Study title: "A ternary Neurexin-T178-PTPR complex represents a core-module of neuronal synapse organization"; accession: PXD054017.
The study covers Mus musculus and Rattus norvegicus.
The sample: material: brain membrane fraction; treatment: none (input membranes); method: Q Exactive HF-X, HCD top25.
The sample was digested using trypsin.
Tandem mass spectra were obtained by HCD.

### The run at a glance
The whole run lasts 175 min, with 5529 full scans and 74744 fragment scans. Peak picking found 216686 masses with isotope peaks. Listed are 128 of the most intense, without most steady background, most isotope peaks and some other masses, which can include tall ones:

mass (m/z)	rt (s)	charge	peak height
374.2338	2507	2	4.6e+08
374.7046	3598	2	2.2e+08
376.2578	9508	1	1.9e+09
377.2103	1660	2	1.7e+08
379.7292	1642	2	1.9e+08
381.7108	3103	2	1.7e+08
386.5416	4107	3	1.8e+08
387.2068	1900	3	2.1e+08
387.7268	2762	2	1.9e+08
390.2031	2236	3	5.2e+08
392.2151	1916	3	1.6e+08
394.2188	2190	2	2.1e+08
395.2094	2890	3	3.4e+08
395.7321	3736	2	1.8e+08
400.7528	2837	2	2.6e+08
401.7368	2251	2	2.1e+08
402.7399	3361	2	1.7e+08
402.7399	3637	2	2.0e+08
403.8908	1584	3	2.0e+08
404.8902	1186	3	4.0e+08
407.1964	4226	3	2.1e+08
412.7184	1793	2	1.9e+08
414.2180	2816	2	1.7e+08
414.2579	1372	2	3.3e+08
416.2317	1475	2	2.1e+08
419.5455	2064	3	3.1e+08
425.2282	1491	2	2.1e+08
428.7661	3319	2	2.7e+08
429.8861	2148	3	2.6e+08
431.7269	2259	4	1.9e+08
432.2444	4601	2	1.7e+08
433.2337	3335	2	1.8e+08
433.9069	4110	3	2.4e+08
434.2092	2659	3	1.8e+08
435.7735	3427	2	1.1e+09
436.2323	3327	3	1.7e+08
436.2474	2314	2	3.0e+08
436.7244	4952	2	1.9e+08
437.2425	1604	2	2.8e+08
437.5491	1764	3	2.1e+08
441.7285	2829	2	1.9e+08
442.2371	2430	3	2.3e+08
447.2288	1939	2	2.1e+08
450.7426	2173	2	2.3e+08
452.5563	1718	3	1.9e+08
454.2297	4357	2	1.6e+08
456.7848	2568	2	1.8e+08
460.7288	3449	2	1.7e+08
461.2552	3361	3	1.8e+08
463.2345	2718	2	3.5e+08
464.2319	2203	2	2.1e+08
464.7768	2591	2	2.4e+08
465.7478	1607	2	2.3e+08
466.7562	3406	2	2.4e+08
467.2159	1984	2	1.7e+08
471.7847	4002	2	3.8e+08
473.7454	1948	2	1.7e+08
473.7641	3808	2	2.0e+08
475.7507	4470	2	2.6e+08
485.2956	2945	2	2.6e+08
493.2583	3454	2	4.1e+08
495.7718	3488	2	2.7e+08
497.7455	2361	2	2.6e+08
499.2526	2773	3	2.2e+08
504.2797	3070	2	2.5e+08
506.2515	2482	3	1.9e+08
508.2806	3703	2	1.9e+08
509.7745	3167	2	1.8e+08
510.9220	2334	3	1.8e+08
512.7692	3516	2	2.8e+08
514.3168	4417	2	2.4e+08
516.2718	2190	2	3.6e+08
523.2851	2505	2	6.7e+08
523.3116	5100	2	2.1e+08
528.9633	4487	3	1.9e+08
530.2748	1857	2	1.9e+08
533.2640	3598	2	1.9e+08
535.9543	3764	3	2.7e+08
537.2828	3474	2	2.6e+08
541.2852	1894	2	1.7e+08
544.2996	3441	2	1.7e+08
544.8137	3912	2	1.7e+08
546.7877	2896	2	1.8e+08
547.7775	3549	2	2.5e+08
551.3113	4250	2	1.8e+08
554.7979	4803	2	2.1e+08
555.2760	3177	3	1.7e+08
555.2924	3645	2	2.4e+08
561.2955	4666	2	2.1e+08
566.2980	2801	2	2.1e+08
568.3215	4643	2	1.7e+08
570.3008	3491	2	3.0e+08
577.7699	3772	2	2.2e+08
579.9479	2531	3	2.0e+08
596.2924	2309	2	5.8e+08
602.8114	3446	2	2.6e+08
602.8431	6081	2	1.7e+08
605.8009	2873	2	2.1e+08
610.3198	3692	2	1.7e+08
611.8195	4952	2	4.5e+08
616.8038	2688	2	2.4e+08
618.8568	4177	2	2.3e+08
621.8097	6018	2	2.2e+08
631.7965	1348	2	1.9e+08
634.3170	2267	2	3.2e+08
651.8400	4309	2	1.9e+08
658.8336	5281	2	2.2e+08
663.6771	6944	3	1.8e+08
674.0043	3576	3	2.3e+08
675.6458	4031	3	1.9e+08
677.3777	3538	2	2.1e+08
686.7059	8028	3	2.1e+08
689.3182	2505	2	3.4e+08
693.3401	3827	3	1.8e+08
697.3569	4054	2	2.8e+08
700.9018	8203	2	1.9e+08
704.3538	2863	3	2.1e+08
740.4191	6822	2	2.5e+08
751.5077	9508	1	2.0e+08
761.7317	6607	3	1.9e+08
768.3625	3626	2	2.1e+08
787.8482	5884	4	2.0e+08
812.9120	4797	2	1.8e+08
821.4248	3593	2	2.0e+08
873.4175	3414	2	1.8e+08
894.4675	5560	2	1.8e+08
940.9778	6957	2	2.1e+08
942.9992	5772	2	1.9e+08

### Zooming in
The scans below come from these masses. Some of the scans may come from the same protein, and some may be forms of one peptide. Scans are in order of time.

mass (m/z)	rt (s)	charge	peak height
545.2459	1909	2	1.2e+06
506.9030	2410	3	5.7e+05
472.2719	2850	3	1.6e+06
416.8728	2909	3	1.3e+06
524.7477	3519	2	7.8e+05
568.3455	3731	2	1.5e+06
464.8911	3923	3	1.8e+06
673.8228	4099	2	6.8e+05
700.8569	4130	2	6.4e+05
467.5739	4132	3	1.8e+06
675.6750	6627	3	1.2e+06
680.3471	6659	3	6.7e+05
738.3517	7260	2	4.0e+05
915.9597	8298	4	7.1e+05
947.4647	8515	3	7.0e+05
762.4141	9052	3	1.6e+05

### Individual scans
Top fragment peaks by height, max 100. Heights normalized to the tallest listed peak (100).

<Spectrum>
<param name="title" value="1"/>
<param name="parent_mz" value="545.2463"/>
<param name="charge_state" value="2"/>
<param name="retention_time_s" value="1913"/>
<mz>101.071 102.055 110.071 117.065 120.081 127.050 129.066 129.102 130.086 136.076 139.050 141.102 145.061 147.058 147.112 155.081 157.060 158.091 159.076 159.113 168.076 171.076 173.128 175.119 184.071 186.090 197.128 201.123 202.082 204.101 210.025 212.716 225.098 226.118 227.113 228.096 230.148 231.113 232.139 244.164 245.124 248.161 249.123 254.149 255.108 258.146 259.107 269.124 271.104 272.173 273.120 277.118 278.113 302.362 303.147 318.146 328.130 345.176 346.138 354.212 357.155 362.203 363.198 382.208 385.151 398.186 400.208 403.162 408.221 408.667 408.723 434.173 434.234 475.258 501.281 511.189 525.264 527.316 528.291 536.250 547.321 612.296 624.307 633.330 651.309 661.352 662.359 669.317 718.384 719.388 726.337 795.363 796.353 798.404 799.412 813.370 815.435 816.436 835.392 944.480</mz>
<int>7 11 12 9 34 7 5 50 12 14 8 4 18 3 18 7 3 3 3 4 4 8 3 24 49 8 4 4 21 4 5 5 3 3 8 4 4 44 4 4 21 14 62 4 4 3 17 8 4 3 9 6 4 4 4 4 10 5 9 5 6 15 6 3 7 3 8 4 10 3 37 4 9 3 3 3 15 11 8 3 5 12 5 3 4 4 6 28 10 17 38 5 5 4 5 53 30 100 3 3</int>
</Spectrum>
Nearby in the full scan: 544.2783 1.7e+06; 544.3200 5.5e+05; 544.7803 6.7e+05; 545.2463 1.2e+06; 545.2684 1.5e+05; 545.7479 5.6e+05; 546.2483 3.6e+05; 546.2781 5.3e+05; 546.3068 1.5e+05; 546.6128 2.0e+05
Proposed sequence: EFSGGSYNTK
Reliability: 0.99
Ion assignments:
| m/z | ion |
|---|---|
| 102.055 | a(1) |
| 120.081 | imm. F |
| 129.102 | y(1)-18 |
| 130.086 | y(1)-17 |
| 136.076 | imm. Y |
| 147.112 | y(1) |
| 184.071 | internal SGG-18 |
| 202.082 | internal SGG |
| 230.148 | y(2)-18 |
| 248.161 | y(2) |
| 249.123 | a(2) |
| 259.107 | b(2)-18 |
| 277.118 | b(2) |
| 345.176 | y(3)-17 |
| 346.138 | b(3)-18 |
| 362.203 | y(3) |
| 398.186 | y(8)-18^2+ |
| 403.162 | b(4)-18 |
| 525.264 | y(4) |
| 612.296 | y(5) |
| 651.309 | y(6)-18 |
| 669.317 | y(6) |
| 726.337 | y(7) |
| 795.363 | y(8)-18 |
| 813.370 | y(8) |

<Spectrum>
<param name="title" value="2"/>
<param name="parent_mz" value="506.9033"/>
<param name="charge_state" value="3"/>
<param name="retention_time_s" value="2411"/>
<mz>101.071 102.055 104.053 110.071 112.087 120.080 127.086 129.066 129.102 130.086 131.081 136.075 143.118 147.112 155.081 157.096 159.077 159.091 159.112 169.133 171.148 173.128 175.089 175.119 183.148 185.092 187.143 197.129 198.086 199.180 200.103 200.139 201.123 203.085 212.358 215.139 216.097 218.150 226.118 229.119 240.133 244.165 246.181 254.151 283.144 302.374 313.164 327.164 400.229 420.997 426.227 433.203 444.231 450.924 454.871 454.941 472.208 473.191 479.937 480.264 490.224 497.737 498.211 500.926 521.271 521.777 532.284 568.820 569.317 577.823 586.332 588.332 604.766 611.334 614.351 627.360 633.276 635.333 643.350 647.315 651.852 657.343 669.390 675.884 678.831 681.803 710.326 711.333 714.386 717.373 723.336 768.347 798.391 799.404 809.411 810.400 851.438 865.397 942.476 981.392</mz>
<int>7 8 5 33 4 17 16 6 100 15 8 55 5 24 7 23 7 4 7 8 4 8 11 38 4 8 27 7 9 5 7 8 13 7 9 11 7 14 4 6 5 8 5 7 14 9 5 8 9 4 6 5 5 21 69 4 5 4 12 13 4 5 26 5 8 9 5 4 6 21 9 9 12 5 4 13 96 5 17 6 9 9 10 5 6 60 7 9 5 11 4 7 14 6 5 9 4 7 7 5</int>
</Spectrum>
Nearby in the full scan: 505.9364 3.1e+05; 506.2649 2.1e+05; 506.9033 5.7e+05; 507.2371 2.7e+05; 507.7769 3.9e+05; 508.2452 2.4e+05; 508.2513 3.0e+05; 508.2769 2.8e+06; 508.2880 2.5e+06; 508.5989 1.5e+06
Proposed sequence: GVPGARPC[Propionamide]PDYC[Carbamidomethyl]R
Reliability: 0.70
Ion assignments:
| m/z | ion |
|---|---|
| 112.087 | imm. R-17 |
| 129.102 | a(2) |
| 136.075 | imm. Y |
| 157.096 | b(2) |
| 175.119 | y(1) |
| 226.118 | internal PGA |
| 254.151 | b(3) |
| 454.871 | y(11)^3+ |
| 498.211 | y(3) |
| 604.766 | y(9)^2+ |
| 633.276 | y(10)^2+ |
| 681.803 | y(11)^2+ |
| 809.411 | b(8) |
| 981.392 | y(7) |

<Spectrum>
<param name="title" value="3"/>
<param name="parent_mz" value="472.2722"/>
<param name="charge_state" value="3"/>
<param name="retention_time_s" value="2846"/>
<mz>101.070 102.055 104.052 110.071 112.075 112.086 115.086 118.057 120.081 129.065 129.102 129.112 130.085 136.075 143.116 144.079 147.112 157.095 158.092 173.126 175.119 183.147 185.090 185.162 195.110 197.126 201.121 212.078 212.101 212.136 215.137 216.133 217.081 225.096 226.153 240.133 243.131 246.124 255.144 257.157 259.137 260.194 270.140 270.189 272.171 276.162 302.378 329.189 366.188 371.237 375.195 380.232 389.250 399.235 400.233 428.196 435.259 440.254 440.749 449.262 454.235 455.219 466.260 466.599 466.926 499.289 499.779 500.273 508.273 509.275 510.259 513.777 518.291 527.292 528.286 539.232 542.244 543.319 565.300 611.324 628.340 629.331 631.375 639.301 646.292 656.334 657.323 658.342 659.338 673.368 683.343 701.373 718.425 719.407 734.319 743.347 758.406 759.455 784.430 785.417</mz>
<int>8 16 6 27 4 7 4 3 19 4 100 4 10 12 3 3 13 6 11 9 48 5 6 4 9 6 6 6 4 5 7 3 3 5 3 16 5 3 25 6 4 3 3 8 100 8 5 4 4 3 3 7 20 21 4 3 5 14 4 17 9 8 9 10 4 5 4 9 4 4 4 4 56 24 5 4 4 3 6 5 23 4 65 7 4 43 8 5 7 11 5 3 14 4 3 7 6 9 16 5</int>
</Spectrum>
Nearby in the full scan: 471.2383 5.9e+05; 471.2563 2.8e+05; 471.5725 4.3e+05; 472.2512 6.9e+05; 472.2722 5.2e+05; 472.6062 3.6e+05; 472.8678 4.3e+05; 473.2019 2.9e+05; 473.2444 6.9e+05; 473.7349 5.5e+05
Proposed sequence: RLEQEKLELTR
Reliability: 0.99
Ion assignments:
| m/z | ion |
|---|---|
| 101.070 | imm. Q |
| 102.055 | imm. E |
| 112.086 | imm. R-17 |
| 129.112 | a(1) |
| 158.092 | y(1)-17 |
| 175.119 | y(1) |
| 197.126 | internal LT-18 |
| 215.137 | internal LT |
| 243.131 | internal LE |
| 255.144 | b(4)-18^2+ |
| 259.137 | y(2)-17 |
| 270.189 | b(2) |
| 276.162 | y(2) |
| 371.237 | a(3) |
| 389.250 | y(3) |
| 399.235 | b(3) |
| 400.233 | b(3) iso1 |
| 440.254 | b(7)-18^2+ |
| 440.749 | b(7)-17^2+ |
| 449.262 | b(7)^2+ |
| 466.599 | precursor-17^3+ |
| 466.926 | precursor-17^3+ iso1 |
| 499.289 | a(4) |
| 499.779 | y(8)-18^2+ |
| 500.273 | y(4)-18 |
| 509.275 | b(4)-18 |
| 510.259 | b(4)-17 |
| 513.777 | b(8)^2+ |
| 518.291 | y(4) |
| 527.292 | b(4) |
| 628.340 | a(5) |
| 631.375 | y(5) |
| 639.301 | b(5)-17 |
| 656.334 | b(5) |
| 784.430 | b(6) |

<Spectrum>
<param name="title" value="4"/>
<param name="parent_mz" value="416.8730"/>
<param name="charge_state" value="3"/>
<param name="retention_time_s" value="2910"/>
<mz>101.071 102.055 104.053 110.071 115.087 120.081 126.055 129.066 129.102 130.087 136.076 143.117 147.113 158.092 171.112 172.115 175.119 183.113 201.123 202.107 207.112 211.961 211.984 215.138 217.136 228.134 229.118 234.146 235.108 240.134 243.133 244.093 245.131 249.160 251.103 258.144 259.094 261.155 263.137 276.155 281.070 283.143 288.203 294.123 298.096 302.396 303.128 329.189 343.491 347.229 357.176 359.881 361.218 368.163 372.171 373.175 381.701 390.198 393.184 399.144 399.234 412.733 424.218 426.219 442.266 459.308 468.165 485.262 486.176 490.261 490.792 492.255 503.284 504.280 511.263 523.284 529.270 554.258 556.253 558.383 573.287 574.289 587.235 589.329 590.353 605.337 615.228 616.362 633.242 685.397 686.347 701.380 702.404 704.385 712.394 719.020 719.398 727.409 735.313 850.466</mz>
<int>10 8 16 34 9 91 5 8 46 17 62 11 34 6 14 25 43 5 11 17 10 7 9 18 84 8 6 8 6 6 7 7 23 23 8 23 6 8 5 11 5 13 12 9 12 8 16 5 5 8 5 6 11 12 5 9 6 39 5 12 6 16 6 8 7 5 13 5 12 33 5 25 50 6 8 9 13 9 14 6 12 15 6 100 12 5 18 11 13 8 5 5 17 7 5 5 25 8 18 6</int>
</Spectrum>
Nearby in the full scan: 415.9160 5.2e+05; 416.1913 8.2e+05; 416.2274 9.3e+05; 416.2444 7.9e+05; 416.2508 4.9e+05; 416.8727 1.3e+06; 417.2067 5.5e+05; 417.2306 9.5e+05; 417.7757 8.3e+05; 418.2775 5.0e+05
Proposed sequence: TC[Carbamidomethyl]HSFIINEK
Reliability: 0.98
Ion assignments:
| m/z | ion |
|---|---|
| 102.055 | imm. E |
| 110.071 | imm. H |
| 120.081 | imm. F |
| 129.102 | y(1)-18 |
| 130.087 | y(1)-17 |
| 147.113 | y(1) |
| 258.144 | y(2)-18 |
| 276.155 | y(2) |
| 357.176 | internal INE |
| 372.171 | internal HSF |
| 373.175 | y(3)-17 |
| 390.198 | y(3) |
| 399.144 | b(3) |
| 468.165 | b(4)-18 |
| 486.176 | b(4) |
| 503.284 | y(4) |
| 504.280 | y(4) iso1 |
| 615.228 | b(5)-18 |
| 616.362 | y(5) |
| 633.242 | b(5) |
| 850.466 | y(7) |

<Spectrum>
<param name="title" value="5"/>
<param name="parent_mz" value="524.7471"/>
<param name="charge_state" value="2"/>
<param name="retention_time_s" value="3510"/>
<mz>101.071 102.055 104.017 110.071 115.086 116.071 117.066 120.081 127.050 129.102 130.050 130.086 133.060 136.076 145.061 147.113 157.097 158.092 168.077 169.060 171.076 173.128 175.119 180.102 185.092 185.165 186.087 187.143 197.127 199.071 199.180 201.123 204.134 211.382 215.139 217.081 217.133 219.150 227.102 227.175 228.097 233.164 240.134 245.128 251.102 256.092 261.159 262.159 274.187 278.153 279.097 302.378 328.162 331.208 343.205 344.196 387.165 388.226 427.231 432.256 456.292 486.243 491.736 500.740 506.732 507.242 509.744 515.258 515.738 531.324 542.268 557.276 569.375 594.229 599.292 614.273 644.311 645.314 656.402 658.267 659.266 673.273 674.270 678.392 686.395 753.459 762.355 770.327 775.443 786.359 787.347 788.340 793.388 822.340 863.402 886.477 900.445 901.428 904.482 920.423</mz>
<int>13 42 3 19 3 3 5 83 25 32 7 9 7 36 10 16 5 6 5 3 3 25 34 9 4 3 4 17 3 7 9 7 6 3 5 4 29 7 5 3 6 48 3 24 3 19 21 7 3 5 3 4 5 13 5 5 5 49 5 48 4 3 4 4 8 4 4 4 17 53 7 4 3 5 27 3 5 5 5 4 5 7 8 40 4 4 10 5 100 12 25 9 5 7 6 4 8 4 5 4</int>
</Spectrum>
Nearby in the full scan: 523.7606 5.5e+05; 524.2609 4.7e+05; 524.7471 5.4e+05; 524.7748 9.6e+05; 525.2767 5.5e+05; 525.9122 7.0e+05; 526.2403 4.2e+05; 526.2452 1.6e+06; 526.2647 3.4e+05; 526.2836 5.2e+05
Proposed sequence: QGTYGGYFR
Reliability: 0.90
Ion assignments:
| m/z | ion |
|---|---|
| 101.071 | a(1) |
| 120.081 | imm. F |
| 136.076 | imm. Y |
| 158.092 | a(2) |
| 168.077 | b(2)-18 |
| 169.060 | b(2)-17 |
| 175.119 | y(1) |
| 186.087 | b(2) |
| 515.738 | precursor-18^2+ |
| 542.268 | y(4) |
| 599.292 | y(5) |
| 762.355 | y(6) |
| 863.402 | y(7) |
| 920.423 | y(8) |

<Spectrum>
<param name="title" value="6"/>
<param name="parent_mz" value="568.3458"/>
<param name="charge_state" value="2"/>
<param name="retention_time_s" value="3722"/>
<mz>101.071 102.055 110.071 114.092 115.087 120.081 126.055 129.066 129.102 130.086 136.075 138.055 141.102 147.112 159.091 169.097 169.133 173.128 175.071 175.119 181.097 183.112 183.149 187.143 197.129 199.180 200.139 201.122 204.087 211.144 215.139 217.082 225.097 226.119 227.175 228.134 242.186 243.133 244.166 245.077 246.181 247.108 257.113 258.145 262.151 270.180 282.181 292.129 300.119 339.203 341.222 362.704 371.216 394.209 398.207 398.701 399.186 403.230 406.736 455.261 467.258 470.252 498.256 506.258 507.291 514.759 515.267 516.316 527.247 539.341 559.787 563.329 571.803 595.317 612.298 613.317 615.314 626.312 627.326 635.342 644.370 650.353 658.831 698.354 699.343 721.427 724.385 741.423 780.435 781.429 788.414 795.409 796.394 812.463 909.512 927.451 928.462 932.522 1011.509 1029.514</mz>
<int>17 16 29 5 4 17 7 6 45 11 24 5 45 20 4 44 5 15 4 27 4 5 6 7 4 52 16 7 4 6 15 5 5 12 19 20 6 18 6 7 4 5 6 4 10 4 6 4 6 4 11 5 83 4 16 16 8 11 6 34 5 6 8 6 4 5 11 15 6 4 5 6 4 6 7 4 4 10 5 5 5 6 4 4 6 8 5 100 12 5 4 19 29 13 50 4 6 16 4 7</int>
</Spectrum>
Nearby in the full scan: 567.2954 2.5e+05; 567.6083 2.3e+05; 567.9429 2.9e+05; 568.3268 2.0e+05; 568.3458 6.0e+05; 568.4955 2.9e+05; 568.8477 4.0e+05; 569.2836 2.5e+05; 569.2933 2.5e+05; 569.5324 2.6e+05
Proposed sequence: ILPAPQLGAQK
Reliability: 0.95
Ion assignments:
| m/z | ion |
|---|---|
| 101.071 | imm. Q |
| 129.102 | y(1)-18 |
| 130.086 | y(1)-17 |
| 147.112 | y(1) |
| 199.180 | a(2) |
| 227.175 | b(2) |
| 258.145 | y(2)-17 |
| 282.181 | internal LPA |
| 339.203 | internal PQL |
| 362.704 | y(7)-17^2+ |
| 371.216 | y(7)^2+ |
| 394.209 | internal PAPQ |
| 403.230 | y(4) |
| 406.736 | y(8)^2+ |
| 455.261 | y(9)^2+ |
| 467.258 | internal PQLGA |
| 507.291 | internal PAPQL |
| 516.316 | y(5) |
| 595.317 | internal PQLGAQ |
| 644.370 | y(6) |
| 741.423 | y(7) |
| 812.463 | y(8) |
| 909.512 | y(9) |

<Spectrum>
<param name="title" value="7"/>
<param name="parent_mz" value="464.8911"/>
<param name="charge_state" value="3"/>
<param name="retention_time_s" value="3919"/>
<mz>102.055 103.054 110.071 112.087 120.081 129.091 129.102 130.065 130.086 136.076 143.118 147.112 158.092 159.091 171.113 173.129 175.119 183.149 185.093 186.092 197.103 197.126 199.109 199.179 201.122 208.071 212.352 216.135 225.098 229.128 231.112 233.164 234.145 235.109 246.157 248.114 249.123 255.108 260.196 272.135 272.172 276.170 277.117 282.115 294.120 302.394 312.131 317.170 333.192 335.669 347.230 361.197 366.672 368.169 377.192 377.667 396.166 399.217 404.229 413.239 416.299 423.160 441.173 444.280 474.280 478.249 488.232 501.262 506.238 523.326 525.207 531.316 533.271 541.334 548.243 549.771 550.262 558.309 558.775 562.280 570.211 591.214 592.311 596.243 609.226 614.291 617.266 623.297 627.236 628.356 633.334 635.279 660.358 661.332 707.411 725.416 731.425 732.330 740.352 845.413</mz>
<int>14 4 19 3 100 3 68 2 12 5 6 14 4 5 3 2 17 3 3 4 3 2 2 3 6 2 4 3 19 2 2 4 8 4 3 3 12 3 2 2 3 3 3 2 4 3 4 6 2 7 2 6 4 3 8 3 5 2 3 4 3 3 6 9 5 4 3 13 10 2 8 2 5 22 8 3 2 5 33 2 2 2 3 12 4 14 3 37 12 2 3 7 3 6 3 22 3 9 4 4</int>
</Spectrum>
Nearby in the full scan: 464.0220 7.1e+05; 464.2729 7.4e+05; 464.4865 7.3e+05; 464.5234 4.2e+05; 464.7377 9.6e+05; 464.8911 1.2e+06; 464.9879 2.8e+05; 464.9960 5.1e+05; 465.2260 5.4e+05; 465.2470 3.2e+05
Proposed sequence: FEDRLPEEMAR
Reliability: 0.99
Ion assignments:
| m/z | ion |
|---|---|
| 102.055 | imm. E |
| 112.087 | imm. R-17 |
| 120.081 | imm. F |
| 158.092 | y(1)-17 |
| 175.119 | y(1) |
| 229.128 | y(2)-17 |
| 246.157 | y(2) |
| 249.123 | a(2) |
| 272.135 | internal DR |
| 277.117 | b(2) |
| 366.672 | y(6)^2+ |
| 377.192 | y(3) |
| 488.232 | y(4)-18 |
| 501.262 | y(8)^2+ |
| 506.238 | y(4) |
| 548.243 | b(4) |
| 549.771 | y(9)-18^2+ |
| 550.262 | y(9)-17^2+ |
| 558.775 | y(9)^2+ |
| 614.291 | y(10)-18^2+ |
| 617.266 | y(5)-18 |
| 623.297 | y(10)^2+ |
| 633.334 | a(5) |
| 635.279 | y(5) |
| 661.332 | b(5) |
| 732.330 | y(6) |
| 845.413 | y(7) |
Further peaks fit a co-eluting peptide: SHSEEGLDFKPSPPLSK (4+), giving y(1) 147.112, b(2) 225.098, y(2) 234.145, b(3) 312.131, y(3) 347.230, b(4) 441.173, y(4) 444.280, y(5) 541.334, b(5) 570.211, b(6) 627.236, y(6) 628.356, y(7) 725.416

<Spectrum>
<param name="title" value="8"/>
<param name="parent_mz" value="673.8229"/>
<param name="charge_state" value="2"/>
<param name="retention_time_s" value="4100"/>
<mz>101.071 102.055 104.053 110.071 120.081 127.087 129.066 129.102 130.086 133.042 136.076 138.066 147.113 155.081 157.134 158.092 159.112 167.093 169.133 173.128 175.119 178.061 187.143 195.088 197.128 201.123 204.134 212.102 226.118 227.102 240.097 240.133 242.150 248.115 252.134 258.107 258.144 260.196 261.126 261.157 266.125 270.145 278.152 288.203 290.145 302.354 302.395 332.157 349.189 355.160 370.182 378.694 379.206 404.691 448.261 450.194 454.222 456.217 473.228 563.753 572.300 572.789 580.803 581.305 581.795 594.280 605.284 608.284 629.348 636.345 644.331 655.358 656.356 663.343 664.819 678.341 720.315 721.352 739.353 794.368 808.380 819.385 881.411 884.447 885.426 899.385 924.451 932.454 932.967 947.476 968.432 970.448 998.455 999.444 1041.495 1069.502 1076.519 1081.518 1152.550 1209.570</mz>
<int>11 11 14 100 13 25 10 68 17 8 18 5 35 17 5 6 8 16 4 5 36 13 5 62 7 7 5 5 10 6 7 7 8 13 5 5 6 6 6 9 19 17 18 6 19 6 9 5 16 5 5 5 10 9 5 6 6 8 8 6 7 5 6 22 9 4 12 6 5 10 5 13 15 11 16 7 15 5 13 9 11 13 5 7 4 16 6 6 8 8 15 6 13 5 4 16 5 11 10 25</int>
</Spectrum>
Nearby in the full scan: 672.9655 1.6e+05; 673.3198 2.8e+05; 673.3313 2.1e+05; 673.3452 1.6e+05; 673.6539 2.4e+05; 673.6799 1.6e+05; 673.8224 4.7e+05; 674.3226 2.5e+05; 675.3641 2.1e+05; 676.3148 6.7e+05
Proposed sequence: HGALSC[Carbamidomethyl]LC[Carbamidomethyl]VAMK
Reliability: 0.99
Ion assignments:
| m/z | ion |
|---|---|
| 101.071 | internal GA-28 |
| 104.053 | imm. M |
| 110.071 | imm. H |
| 129.066 | internal GA |
| 129.102 | y(1)-18 |
| 130.086 | y(1)-17 |
| 133.042 | imm. C(cam) |
| 147.113 | y(1) |
| 167.093 | a(2) |
| 173.128 | internal LS-28 |
| 195.088 | b(2) |
| 201.123 | internal LS |
| 242.150 | internal GAL |
| 248.115 | b(3)-18 |
| 261.126 | y(2)-17 |
| 266.125 | b(3) |
| 278.152 | y(2) |
| 332.157 | y(3)-17 |
| 349.189 | y(3) |
| 370.182 | b(7)^2+ |
| 379.206 | b(4) |
| 448.261 | y(4) |
| 450.194 | b(8)^2+ |
| 605.284 | y(11)^2+ |
| 608.284 | y(5) |
| 664.819 | precursor-18^2+ |
| 739.353 | b(7) |
| 881.411 | y(7) |
| 899.385 | b(8) |
| 968.432 | y(8) |
| 970.448 | a(9) |
| 998.455 | b(9) |
| 999.444 | b(9) iso1 |
| 1041.495 | a(10) |
| 1069.502 | b(10) |
| 1081.518 | y(9) |
| 1152.550 | y(10) |
| 1209.570 | y(11) |

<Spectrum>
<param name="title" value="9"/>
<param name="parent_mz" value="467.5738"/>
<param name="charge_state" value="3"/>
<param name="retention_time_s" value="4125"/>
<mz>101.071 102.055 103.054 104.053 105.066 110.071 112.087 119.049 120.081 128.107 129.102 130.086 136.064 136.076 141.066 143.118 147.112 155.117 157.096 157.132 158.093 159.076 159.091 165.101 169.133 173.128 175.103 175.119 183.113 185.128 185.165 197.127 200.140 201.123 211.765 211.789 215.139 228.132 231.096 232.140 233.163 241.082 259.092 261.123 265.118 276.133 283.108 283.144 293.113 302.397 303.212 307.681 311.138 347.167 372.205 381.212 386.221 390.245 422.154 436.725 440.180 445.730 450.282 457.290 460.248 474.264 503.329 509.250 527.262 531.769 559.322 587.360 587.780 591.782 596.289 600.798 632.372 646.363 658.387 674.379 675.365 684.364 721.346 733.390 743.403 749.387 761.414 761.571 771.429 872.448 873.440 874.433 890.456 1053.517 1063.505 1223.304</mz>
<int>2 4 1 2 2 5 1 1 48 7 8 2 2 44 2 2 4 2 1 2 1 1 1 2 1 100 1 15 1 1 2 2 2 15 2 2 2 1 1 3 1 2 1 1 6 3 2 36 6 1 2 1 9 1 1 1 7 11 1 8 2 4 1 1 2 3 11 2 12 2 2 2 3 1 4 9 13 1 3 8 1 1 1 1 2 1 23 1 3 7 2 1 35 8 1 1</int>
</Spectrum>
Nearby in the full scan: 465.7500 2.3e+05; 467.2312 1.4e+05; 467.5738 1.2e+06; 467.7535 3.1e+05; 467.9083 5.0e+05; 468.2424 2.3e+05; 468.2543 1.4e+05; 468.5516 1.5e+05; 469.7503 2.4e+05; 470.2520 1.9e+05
Proposed sequence: SIFYEEEISKR
Reliability: 0.99
Ion assignments:
| m/z | ion |
|---|---|
| 102.055 | imm. E |
| 112.087 | imm. R-17 |
| 120.081 | imm. F |
| 136.076 | imm. Y |
| 158.093 | y(1)-17 |
| 173.128 | a(2) |
| 175.119 | y(1) |
| 183.113 | b(2)-18 |
| 201.123 | b(2) |
| 231.096 | internal EE-28 |
| 241.082 | internal EE-18 |
| 259.092 | internal EE |
| 265.118 | internal YE-28 |
| 283.144 | internal FY-28 |
| 293.113 | internal YE |
| 303.212 | y(2) |
| 307.681 | y(5)-18^2+ |
| 311.138 | internal FY |
| 372.205 | y(6)-18^2+ |
| 381.212 | y(6)^2+ |
| 390.245 | y(3) |
| 422.154 | internal YEE |
| 436.725 | y(7)-18^2+ |
| 440.180 | internal FYE |
| 445.730 | y(7)^2+ |
| 503.329 | y(4) |
| 527.262 | y(8)^2+ |
| 600.798 | y(9)^2+ |
| 632.372 | y(5) |
| 743.403 | y(6)-18 |
| 761.414 | y(6) |
| 872.448 | y(7)-18 |
| 873.440 | y(7)-18 iso1 |
| 874.433 | y(7)-18 iso2 |
| 890.456 | y(7) |
| 1053.517 | y(8) |

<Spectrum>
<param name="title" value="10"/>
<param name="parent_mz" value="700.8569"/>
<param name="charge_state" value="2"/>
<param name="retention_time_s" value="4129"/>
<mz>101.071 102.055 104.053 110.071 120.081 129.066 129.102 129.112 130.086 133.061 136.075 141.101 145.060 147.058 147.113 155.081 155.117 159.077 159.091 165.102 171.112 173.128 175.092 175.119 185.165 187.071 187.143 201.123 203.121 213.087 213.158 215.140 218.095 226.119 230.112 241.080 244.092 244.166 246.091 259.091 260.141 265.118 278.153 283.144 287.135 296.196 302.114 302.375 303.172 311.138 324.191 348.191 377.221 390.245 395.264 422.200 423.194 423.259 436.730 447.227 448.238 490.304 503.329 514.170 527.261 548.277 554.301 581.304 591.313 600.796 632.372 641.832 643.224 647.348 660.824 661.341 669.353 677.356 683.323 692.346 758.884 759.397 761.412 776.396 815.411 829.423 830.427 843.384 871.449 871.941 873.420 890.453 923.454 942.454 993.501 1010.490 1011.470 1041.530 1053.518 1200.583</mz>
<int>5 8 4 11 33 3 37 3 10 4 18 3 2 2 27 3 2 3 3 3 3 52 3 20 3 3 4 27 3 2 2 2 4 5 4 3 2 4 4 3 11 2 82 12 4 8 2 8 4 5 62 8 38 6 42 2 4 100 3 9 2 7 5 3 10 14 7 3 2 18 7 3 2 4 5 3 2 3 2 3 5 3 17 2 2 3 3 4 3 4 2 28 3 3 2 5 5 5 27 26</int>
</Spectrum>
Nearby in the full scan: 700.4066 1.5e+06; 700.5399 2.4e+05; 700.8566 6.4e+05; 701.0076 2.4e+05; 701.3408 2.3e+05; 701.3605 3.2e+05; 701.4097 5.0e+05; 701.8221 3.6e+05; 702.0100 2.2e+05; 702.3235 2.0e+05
Same neutral mass as scan 9, in a different charge state and at about the same time. Recurring here: that scan's y(3), y(4), y(5), y(6), y(7), y(8), y(8)^2+ and y(9)^2+.
Proposed sequence: SIFYEEEISKR
Reliability: 0.99
Ion assignments:
| m/z | ion |
|---|---|
| 102.055 | imm. E |
| 120.081 | imm. F |
| 129.112 | imm. R |
| 136.075 | imm. Y |
| 173.128 | a(2) |
| 175.119 | y(1) |
| 201.123 | b(2) |
| 348.191 | b(3) |
| 390.245 | y(3) |
| 436.730 | y(7)-18^2+ |
| 503.329 | y(4) |
| 527.261 | y(8)^2+ |
| 600.796 | y(9)^2+ |
| 632.372 | y(5) |
| 692.346 | precursor-17^2+ |
| 761.412 | y(6) |
| 873.420 | y(7)-17 |
| 890.453 | y(7) |
| 1011.470 | b(8) |
| 1053.518 | y(8) |
| 1200.583 | y(9) |

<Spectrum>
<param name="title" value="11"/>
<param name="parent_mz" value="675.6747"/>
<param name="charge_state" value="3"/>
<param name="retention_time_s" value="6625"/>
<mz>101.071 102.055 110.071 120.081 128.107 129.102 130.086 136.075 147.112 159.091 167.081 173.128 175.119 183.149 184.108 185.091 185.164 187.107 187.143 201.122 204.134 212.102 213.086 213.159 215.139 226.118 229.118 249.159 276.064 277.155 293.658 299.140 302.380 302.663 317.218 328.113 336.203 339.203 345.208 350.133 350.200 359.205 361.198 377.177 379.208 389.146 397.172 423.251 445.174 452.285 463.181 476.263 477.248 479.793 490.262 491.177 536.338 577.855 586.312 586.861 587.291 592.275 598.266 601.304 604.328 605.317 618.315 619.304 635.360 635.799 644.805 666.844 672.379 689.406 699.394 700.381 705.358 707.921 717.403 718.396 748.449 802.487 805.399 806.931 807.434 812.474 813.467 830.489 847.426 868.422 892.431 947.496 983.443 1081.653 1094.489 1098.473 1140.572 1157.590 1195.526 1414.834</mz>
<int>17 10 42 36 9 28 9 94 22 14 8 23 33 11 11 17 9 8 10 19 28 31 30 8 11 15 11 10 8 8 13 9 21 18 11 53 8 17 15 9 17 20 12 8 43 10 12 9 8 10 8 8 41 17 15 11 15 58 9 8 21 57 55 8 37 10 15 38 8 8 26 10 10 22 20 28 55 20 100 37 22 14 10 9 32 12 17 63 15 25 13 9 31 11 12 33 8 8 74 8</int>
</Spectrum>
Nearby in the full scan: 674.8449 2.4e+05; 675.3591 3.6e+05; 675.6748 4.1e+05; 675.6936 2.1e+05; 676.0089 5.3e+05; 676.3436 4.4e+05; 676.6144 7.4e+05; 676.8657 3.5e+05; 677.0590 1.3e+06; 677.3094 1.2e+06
Proposed sequence: QLHPQLLPDDYLDC[Carbamidomethyl]LGK
Reliability: 0.99
Ion assignments:
| m/z | ion |
|---|---|
| 101.071 | a(1) |
| 110.071 | imm. H |
| 129.102 | y(1)-18 |
| 130.086 | y(1)-17 |
| 136.075 | imm. Y |
| 147.112 | y(1) |
| 185.091 | internal PD-28 |
| 187.107 | y(2)-17 |
| 201.122 | internal LD-28 |
| 204.134 | y(2) |
| 213.086 | internal PD |
| 226.118 | internal PQ |
| 229.118 | internal LD |
| 249.159 | internal YL-28 |
| 276.064 | internal DC[Carbamidomethyl] |
| 277.155 | internal YL |
| 293.658 | b(5)-18^2+ |
| 302.663 | b(5)^2+ |
| 317.218 | y(3) |
| 328.113 | internal PDD |
| 339.203 | internal PQL |
| 350.200 | b(6)-18^2+ |
| 359.205 | b(6)^2+ |
| 361.198 | b(3)-18 |
| 379.208 | b(3) |
| 389.146 | internal LDC[Carbamidomethyl] |
| 452.285 | internal PQLL |
| 476.263 | b(4) |
| 477.248 | y(4) |
| 491.177 | internal PDDY |
| 586.312 | b(5)-18 |
| 587.291 | b(5)-17 |
| 592.275 | y(5) |
| 598.266 | y(10)^2+ |
| 689.406 | a(6) |
| 699.394 | b(6)-18 |
| 700.381 | b(6)-17 |
| 705.358 | y(6) |
| 717.403 | b(6) |
| 718.396 | b(6) iso1 |
| 802.487 | a(7) |
| 812.474 | b(7)-18 |
| 813.467 | b(7)-17 |
| 830.489 | b(7) |
| 868.422 | y(7) |
| 892.431 | y(15)^2+ |
| 983.443 | y(8) |
| 1098.473 | y(9) |
| 1140.572 | b(10)-17 |
| 1157.590 | b(10) |
| 1195.526 | y(10) |
Further peaks fit a co-eluting peptide: LRVEHLPLLTIEPPSDSSVELSDR (4+), giving y(1) 175.119, y(3) 377.177, y(4) 490.262, y(5) 619.304, b(5) 635.360, b(6) 748.449, y(7) 805.399, y(10) 1094.489, b(12) 1414.834

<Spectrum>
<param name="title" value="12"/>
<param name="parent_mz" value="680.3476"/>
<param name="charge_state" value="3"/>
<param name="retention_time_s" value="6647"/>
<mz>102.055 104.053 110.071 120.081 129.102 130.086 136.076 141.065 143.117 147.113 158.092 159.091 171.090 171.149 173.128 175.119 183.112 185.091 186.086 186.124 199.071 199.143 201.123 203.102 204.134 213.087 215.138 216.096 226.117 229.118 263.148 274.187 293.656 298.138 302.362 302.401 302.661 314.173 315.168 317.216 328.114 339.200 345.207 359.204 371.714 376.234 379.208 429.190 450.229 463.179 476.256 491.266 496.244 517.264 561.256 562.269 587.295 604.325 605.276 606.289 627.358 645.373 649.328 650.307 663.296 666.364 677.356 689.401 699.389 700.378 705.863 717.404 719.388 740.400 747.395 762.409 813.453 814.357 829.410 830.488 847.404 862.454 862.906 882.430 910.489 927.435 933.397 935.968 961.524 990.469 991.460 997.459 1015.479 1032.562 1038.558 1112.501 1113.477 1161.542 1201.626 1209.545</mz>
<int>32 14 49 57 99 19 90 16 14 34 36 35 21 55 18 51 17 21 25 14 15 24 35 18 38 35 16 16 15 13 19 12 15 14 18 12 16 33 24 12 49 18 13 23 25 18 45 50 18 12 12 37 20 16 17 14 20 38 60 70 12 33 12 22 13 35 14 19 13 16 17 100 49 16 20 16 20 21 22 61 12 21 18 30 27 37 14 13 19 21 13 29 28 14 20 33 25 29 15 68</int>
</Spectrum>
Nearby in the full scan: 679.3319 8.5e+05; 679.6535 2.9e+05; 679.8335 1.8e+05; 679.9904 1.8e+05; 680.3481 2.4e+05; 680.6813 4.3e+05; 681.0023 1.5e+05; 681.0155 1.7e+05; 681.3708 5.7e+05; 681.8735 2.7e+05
Compared with scan 11, this peptide measures about 14.02 Da heavier. The peaks in common include that scan's b(4), b(5)^2+, b(6), b(6)^2+, b(7), y(1), y(2) and y(3). Moved by the same mass: that scan's y(4) to 491.266, y(5) to 606.289, y(6) to 719.388, y(7) to 882.430, y(8) to 997.459.
Proposed sequence: QLHPQLLPDDYLDC[Propionamide]LGK
Reliability: 0.90
Ion assignments:
| m/z | ion |
|---|---|
| 110.071 | imm. H |
| 129.102 | y(1)-18 |
| 130.086 | y(1)-17 |
| 136.076 | imm. Y |
| 147.113 | y(1) |
| 186.124 | y(2)-18 |
| 204.134 | y(2) |
| 293.656 | b(5)-18^2+ |
| 302.661 | b(5)^2+ |
| 317.216 | y(3) |
| 328.114 | internal PDD |
| 339.200 | internal PQL |
| 359.204 | b(6)^2+ |
| 379.208 | b(3) |
| 476.256 | b(4) |
| 491.266 | y(4) |
| 587.295 | b(5)-17 |
| 604.325 | b(5) |
| 605.276 | y(10)^2+ |
| 606.289 | y(5) |
| 689.401 | a(6) |
| 699.389 | b(6)-18 |
| 700.378 | b(6)-17 |
| 717.404 | b(6) |
| 719.388 | y(6) |
| 813.453 | b(7)-17 |
| 830.488 | b(7) |
| 882.430 | y(7) |
| 997.459 | y(8) |
| 1112.501 | y(9) |
| 1209.545 | y(10) |

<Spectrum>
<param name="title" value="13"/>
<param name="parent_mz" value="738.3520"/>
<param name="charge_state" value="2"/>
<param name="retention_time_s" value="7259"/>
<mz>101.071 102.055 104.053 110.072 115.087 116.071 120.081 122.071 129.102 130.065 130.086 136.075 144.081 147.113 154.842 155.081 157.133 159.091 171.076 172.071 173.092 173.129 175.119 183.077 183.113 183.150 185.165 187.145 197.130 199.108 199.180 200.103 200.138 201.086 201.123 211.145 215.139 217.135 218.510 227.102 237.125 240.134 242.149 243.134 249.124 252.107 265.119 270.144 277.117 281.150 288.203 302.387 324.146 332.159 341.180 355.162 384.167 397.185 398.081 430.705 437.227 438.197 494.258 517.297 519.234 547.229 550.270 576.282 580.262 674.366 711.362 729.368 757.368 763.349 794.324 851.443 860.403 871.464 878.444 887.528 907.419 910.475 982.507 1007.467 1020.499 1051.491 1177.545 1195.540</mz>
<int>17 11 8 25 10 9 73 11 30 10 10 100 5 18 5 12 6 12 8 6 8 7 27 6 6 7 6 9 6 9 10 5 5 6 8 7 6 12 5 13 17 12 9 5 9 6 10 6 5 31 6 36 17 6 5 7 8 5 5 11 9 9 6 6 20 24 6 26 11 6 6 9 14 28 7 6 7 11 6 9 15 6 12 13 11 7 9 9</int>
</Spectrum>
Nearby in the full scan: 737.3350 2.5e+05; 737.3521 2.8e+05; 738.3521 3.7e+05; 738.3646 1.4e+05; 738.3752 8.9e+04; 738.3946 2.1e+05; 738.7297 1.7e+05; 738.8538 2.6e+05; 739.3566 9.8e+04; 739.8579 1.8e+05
Proposed sequence: WHLGPGDPFSTYV
Reliability: 0.99
Ion assignments:
| m/z | ion |
|---|---|
| 110.072 | imm. H |
| 120.081 | imm. F |
| 136.075 | imm. Y |
| 159.091 | imm. W |
| 281.150 | y(2) |
| 324.146 | b(2) |
| 332.159 | internal PFS |
| 430.705 | b(8)^2+ |
| 437.227 | b(3) |
| 494.258 | b(4) |
| 763.349 | b(7) |
| 860.403 | b(8) |
| 1007.467 | b(9) |
| 1177.545 | b(11)-18 |
| 1195.540 | b(11) |

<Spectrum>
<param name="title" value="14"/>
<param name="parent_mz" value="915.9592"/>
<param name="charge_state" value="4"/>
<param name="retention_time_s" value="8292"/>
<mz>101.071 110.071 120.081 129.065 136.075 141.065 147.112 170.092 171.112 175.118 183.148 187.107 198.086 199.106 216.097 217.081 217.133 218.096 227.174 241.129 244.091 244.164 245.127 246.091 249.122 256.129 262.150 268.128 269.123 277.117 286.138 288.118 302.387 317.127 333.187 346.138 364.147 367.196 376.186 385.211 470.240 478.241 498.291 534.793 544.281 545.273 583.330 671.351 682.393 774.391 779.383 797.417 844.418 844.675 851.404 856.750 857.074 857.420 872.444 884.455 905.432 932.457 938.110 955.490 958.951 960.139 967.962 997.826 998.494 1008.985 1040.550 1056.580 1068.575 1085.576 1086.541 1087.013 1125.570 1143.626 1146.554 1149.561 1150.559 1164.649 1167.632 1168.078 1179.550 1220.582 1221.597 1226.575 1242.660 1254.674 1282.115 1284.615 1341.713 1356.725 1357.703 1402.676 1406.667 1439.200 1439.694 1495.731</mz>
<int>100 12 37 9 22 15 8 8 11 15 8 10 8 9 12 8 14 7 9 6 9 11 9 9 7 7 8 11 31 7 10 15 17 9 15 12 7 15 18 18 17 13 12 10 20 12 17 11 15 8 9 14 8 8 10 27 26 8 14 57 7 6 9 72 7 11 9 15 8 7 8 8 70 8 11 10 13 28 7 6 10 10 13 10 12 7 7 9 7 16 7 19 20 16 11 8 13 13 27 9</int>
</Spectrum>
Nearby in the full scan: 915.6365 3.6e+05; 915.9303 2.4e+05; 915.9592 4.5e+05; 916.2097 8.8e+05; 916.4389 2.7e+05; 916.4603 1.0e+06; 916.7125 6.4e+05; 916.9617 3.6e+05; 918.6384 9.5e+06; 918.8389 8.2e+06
Proposed sequence: ASQPTSVISQVIDMRDEEFSVSSVLASDVIHASR
Reliability: 0.99
Ion assignments:
| m/z | ion |
|---|---|
| 101.071 | imm. Q |
| 110.071 | imm. H |
| 120.081 | imm. F |
| 141.065 | b(2)-18 |
| 175.118 | y(1) |
| 245.127 | y(2)-17 |
| 262.150 | y(2) |
| 268.128 | internal PTS-18 |
| 269.123 | b(3)-18 |
| 286.138 | internal PTS |
| 333.187 | y(3) |
| 346.138 | internal EFS-18 |
| 364.147 | internal EFS |
| 385.211 | internal PTSV |
| 470.240 | y(4) |
| 478.241 | y(9)^2+ |
| 498.291 | internal PTSVI |
| 534.793 | y(10)^2+ |
| 583.330 | y(5) |
| 671.351 | b(7) |
| 682.393 | y(6) |
| 797.417 | y(7) |
| 844.418 | y(31)^4+ |
| 844.675 | y(31)^4+ iso1 |
| 884.455 | y(8) |
| 955.490 | y(9) |
| 1068.575 | y(10) |
| 1125.570 | y(31)^3+ |
| 1167.632 | y(11) |
| 1168.078 | y(21)^2+ |
| 1254.674 | y(12) |
| 1282.115 | y(23)^2+ |
| 1341.713 | y(13) |
| 1439.200 | y(26)^2+ |
| 1439.694 | b(14)-18 |
| 1495.731 | y(27)^2+ |

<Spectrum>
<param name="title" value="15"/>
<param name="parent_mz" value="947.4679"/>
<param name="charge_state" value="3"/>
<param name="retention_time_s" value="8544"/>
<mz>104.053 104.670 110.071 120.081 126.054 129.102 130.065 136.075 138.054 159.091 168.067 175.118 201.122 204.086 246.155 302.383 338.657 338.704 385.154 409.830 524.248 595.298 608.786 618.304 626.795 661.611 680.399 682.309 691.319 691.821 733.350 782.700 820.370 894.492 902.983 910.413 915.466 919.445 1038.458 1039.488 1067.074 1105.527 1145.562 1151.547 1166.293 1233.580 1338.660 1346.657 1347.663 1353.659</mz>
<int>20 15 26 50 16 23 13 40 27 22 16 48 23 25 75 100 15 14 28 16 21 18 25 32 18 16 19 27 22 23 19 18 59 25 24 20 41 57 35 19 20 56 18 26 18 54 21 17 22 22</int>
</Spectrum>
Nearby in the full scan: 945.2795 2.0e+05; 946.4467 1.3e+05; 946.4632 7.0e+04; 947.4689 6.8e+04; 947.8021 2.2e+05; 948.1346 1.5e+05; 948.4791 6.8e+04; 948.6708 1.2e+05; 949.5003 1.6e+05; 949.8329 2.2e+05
Proposed sequence: ESVAHWEAQITEIIQWVSDEKDAR
Reliability: 0.99
Ion assignments:
| m/z | ion |
|---|---|
| 110.071 | imm. H |
| 159.091 | imm. W |
| 175.118 | y(1) |
| 246.155 | y(2) |
| 524.248 | b(5) |
| 608.786 | y(10)-17^2+ |
| 618.304 | y(5) |
| 626.795 | b(11)^2+ |
| 682.309 | b(12)-18^2+ |
| 691.319 | b(12)^2+ |
| 691.821 | b(12)^2+ iso1 |
| 733.350 | y(6) |
| 820.370 | y(7) |
| 910.413 | b(8) |
| 919.445 | y(8) |
| 1038.458 | b(9) |
| 1105.527 | y(9) |
| 1151.547 | b(10) |
| 1233.580 | y(10) |
| 1346.657 | y(11) |
| 1347.663 | y(23)-17^2+ |

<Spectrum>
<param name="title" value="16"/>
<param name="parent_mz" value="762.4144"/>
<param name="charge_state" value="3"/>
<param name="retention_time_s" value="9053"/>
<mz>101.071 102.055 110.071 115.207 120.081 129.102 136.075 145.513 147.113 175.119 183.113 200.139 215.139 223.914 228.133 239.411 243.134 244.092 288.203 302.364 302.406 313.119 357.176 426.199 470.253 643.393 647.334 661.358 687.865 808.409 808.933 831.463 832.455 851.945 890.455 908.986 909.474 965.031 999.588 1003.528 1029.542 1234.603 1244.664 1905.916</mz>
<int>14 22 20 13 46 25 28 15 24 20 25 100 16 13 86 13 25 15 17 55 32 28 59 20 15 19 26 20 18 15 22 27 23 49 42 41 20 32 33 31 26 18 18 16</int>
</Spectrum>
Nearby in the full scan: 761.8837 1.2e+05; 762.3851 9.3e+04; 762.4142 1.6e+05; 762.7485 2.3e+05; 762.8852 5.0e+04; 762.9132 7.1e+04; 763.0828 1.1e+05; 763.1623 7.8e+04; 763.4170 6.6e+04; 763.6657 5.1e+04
Proposed sequence: NLELLSEIEQLIKDTEELR
Reliability: 0.99
Ion assignments:
| m/z | ion |
|---|---|
| 101.071 | imm. Q |
| 102.055 | imm. E |
| 175.119 | y(1) |
| 200.139 | a(2) |
| 215.139 | internal LE-28 |
| 228.133 | b(2) |
| 243.134 | internal LE |
| 288.203 | y(2) |
| 357.176 | b(3) |
| 470.253 | b(4) |
| 647.334 | y(5) |
| 808.409 | y(13)^2+ |
| 851.945 | y(14)^2+ |
| 890.455 | y(7) |
| 965.031 | y(16)^2+ |
| 1003.528 | y(8) |
| 1029.542 | y(17)^2+ |
| 1244.664 | y(10) |

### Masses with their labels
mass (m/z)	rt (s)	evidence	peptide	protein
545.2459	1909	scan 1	EFSGGSYNTK	Cdc42bpa
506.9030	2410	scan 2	GVPGARPC[Propionamide]PDYC[Carbamidomethyl]R (uncertain)	Gpc1, if the peptide is right
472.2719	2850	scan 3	RLEQEKLELTR	Cdc42bpa
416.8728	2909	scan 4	TC[Carbamidomethyl]HSFIINEK	Eif3c
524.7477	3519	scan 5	QGTYGGYFR	Eif3c
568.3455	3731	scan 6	ILPAPQLGAQK	Bcas3
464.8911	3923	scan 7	FEDRLPEEMAR	Cdc42bpa
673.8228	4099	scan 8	HGALSC[Carbamidomethyl]LC[Carbamidomethyl]VAMK	Cdc42bpa
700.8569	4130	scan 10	SIFYEEEISKR	Cdc42bpa
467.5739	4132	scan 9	SIFYEEEISKR	Cdc42bpa
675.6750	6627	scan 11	QLHPQLLPDDYLDC[Carbamidomethyl]LGK	Gpc1
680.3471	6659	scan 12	QLHPQLLPDDYLDC[Propionamide]LGK	Gpc1
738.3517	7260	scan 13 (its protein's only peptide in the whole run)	WHLGPGDPFSTYV	Kalrn (or a close relative) (rests on one peptide)
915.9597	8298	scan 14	ASQPTSVISQVIDMRDEEFSVSSVLASDVIHASR	Cdc42bpa
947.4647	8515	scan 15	ESVAHWEAQITEIIQWVSDEKDAR	Cdc42bpa
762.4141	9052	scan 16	NLELLSEIEQLIKDTEELR	Cdc42bpa

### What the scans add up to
- Scans 1, 3, 7, 8, 9, 10, 14, 15 and 16: 8 peptides of Serine/threonine-protein kinase MRCK alpha (Cdc42bpa, Q3UU96). These scans cover residues 169-179, 450-460, 697-707, 812-835, 921-939, 1110-1143, 1311-1322 and 1636-1645 of its 1719 residues.
- Scans 4 and 5: 2 peptides of Eukaryotic translation initiation factor 3 subunit C (Eif3c, Q8R1B4). These scans cover residues 749-758 and 876-884 of its 911 residues.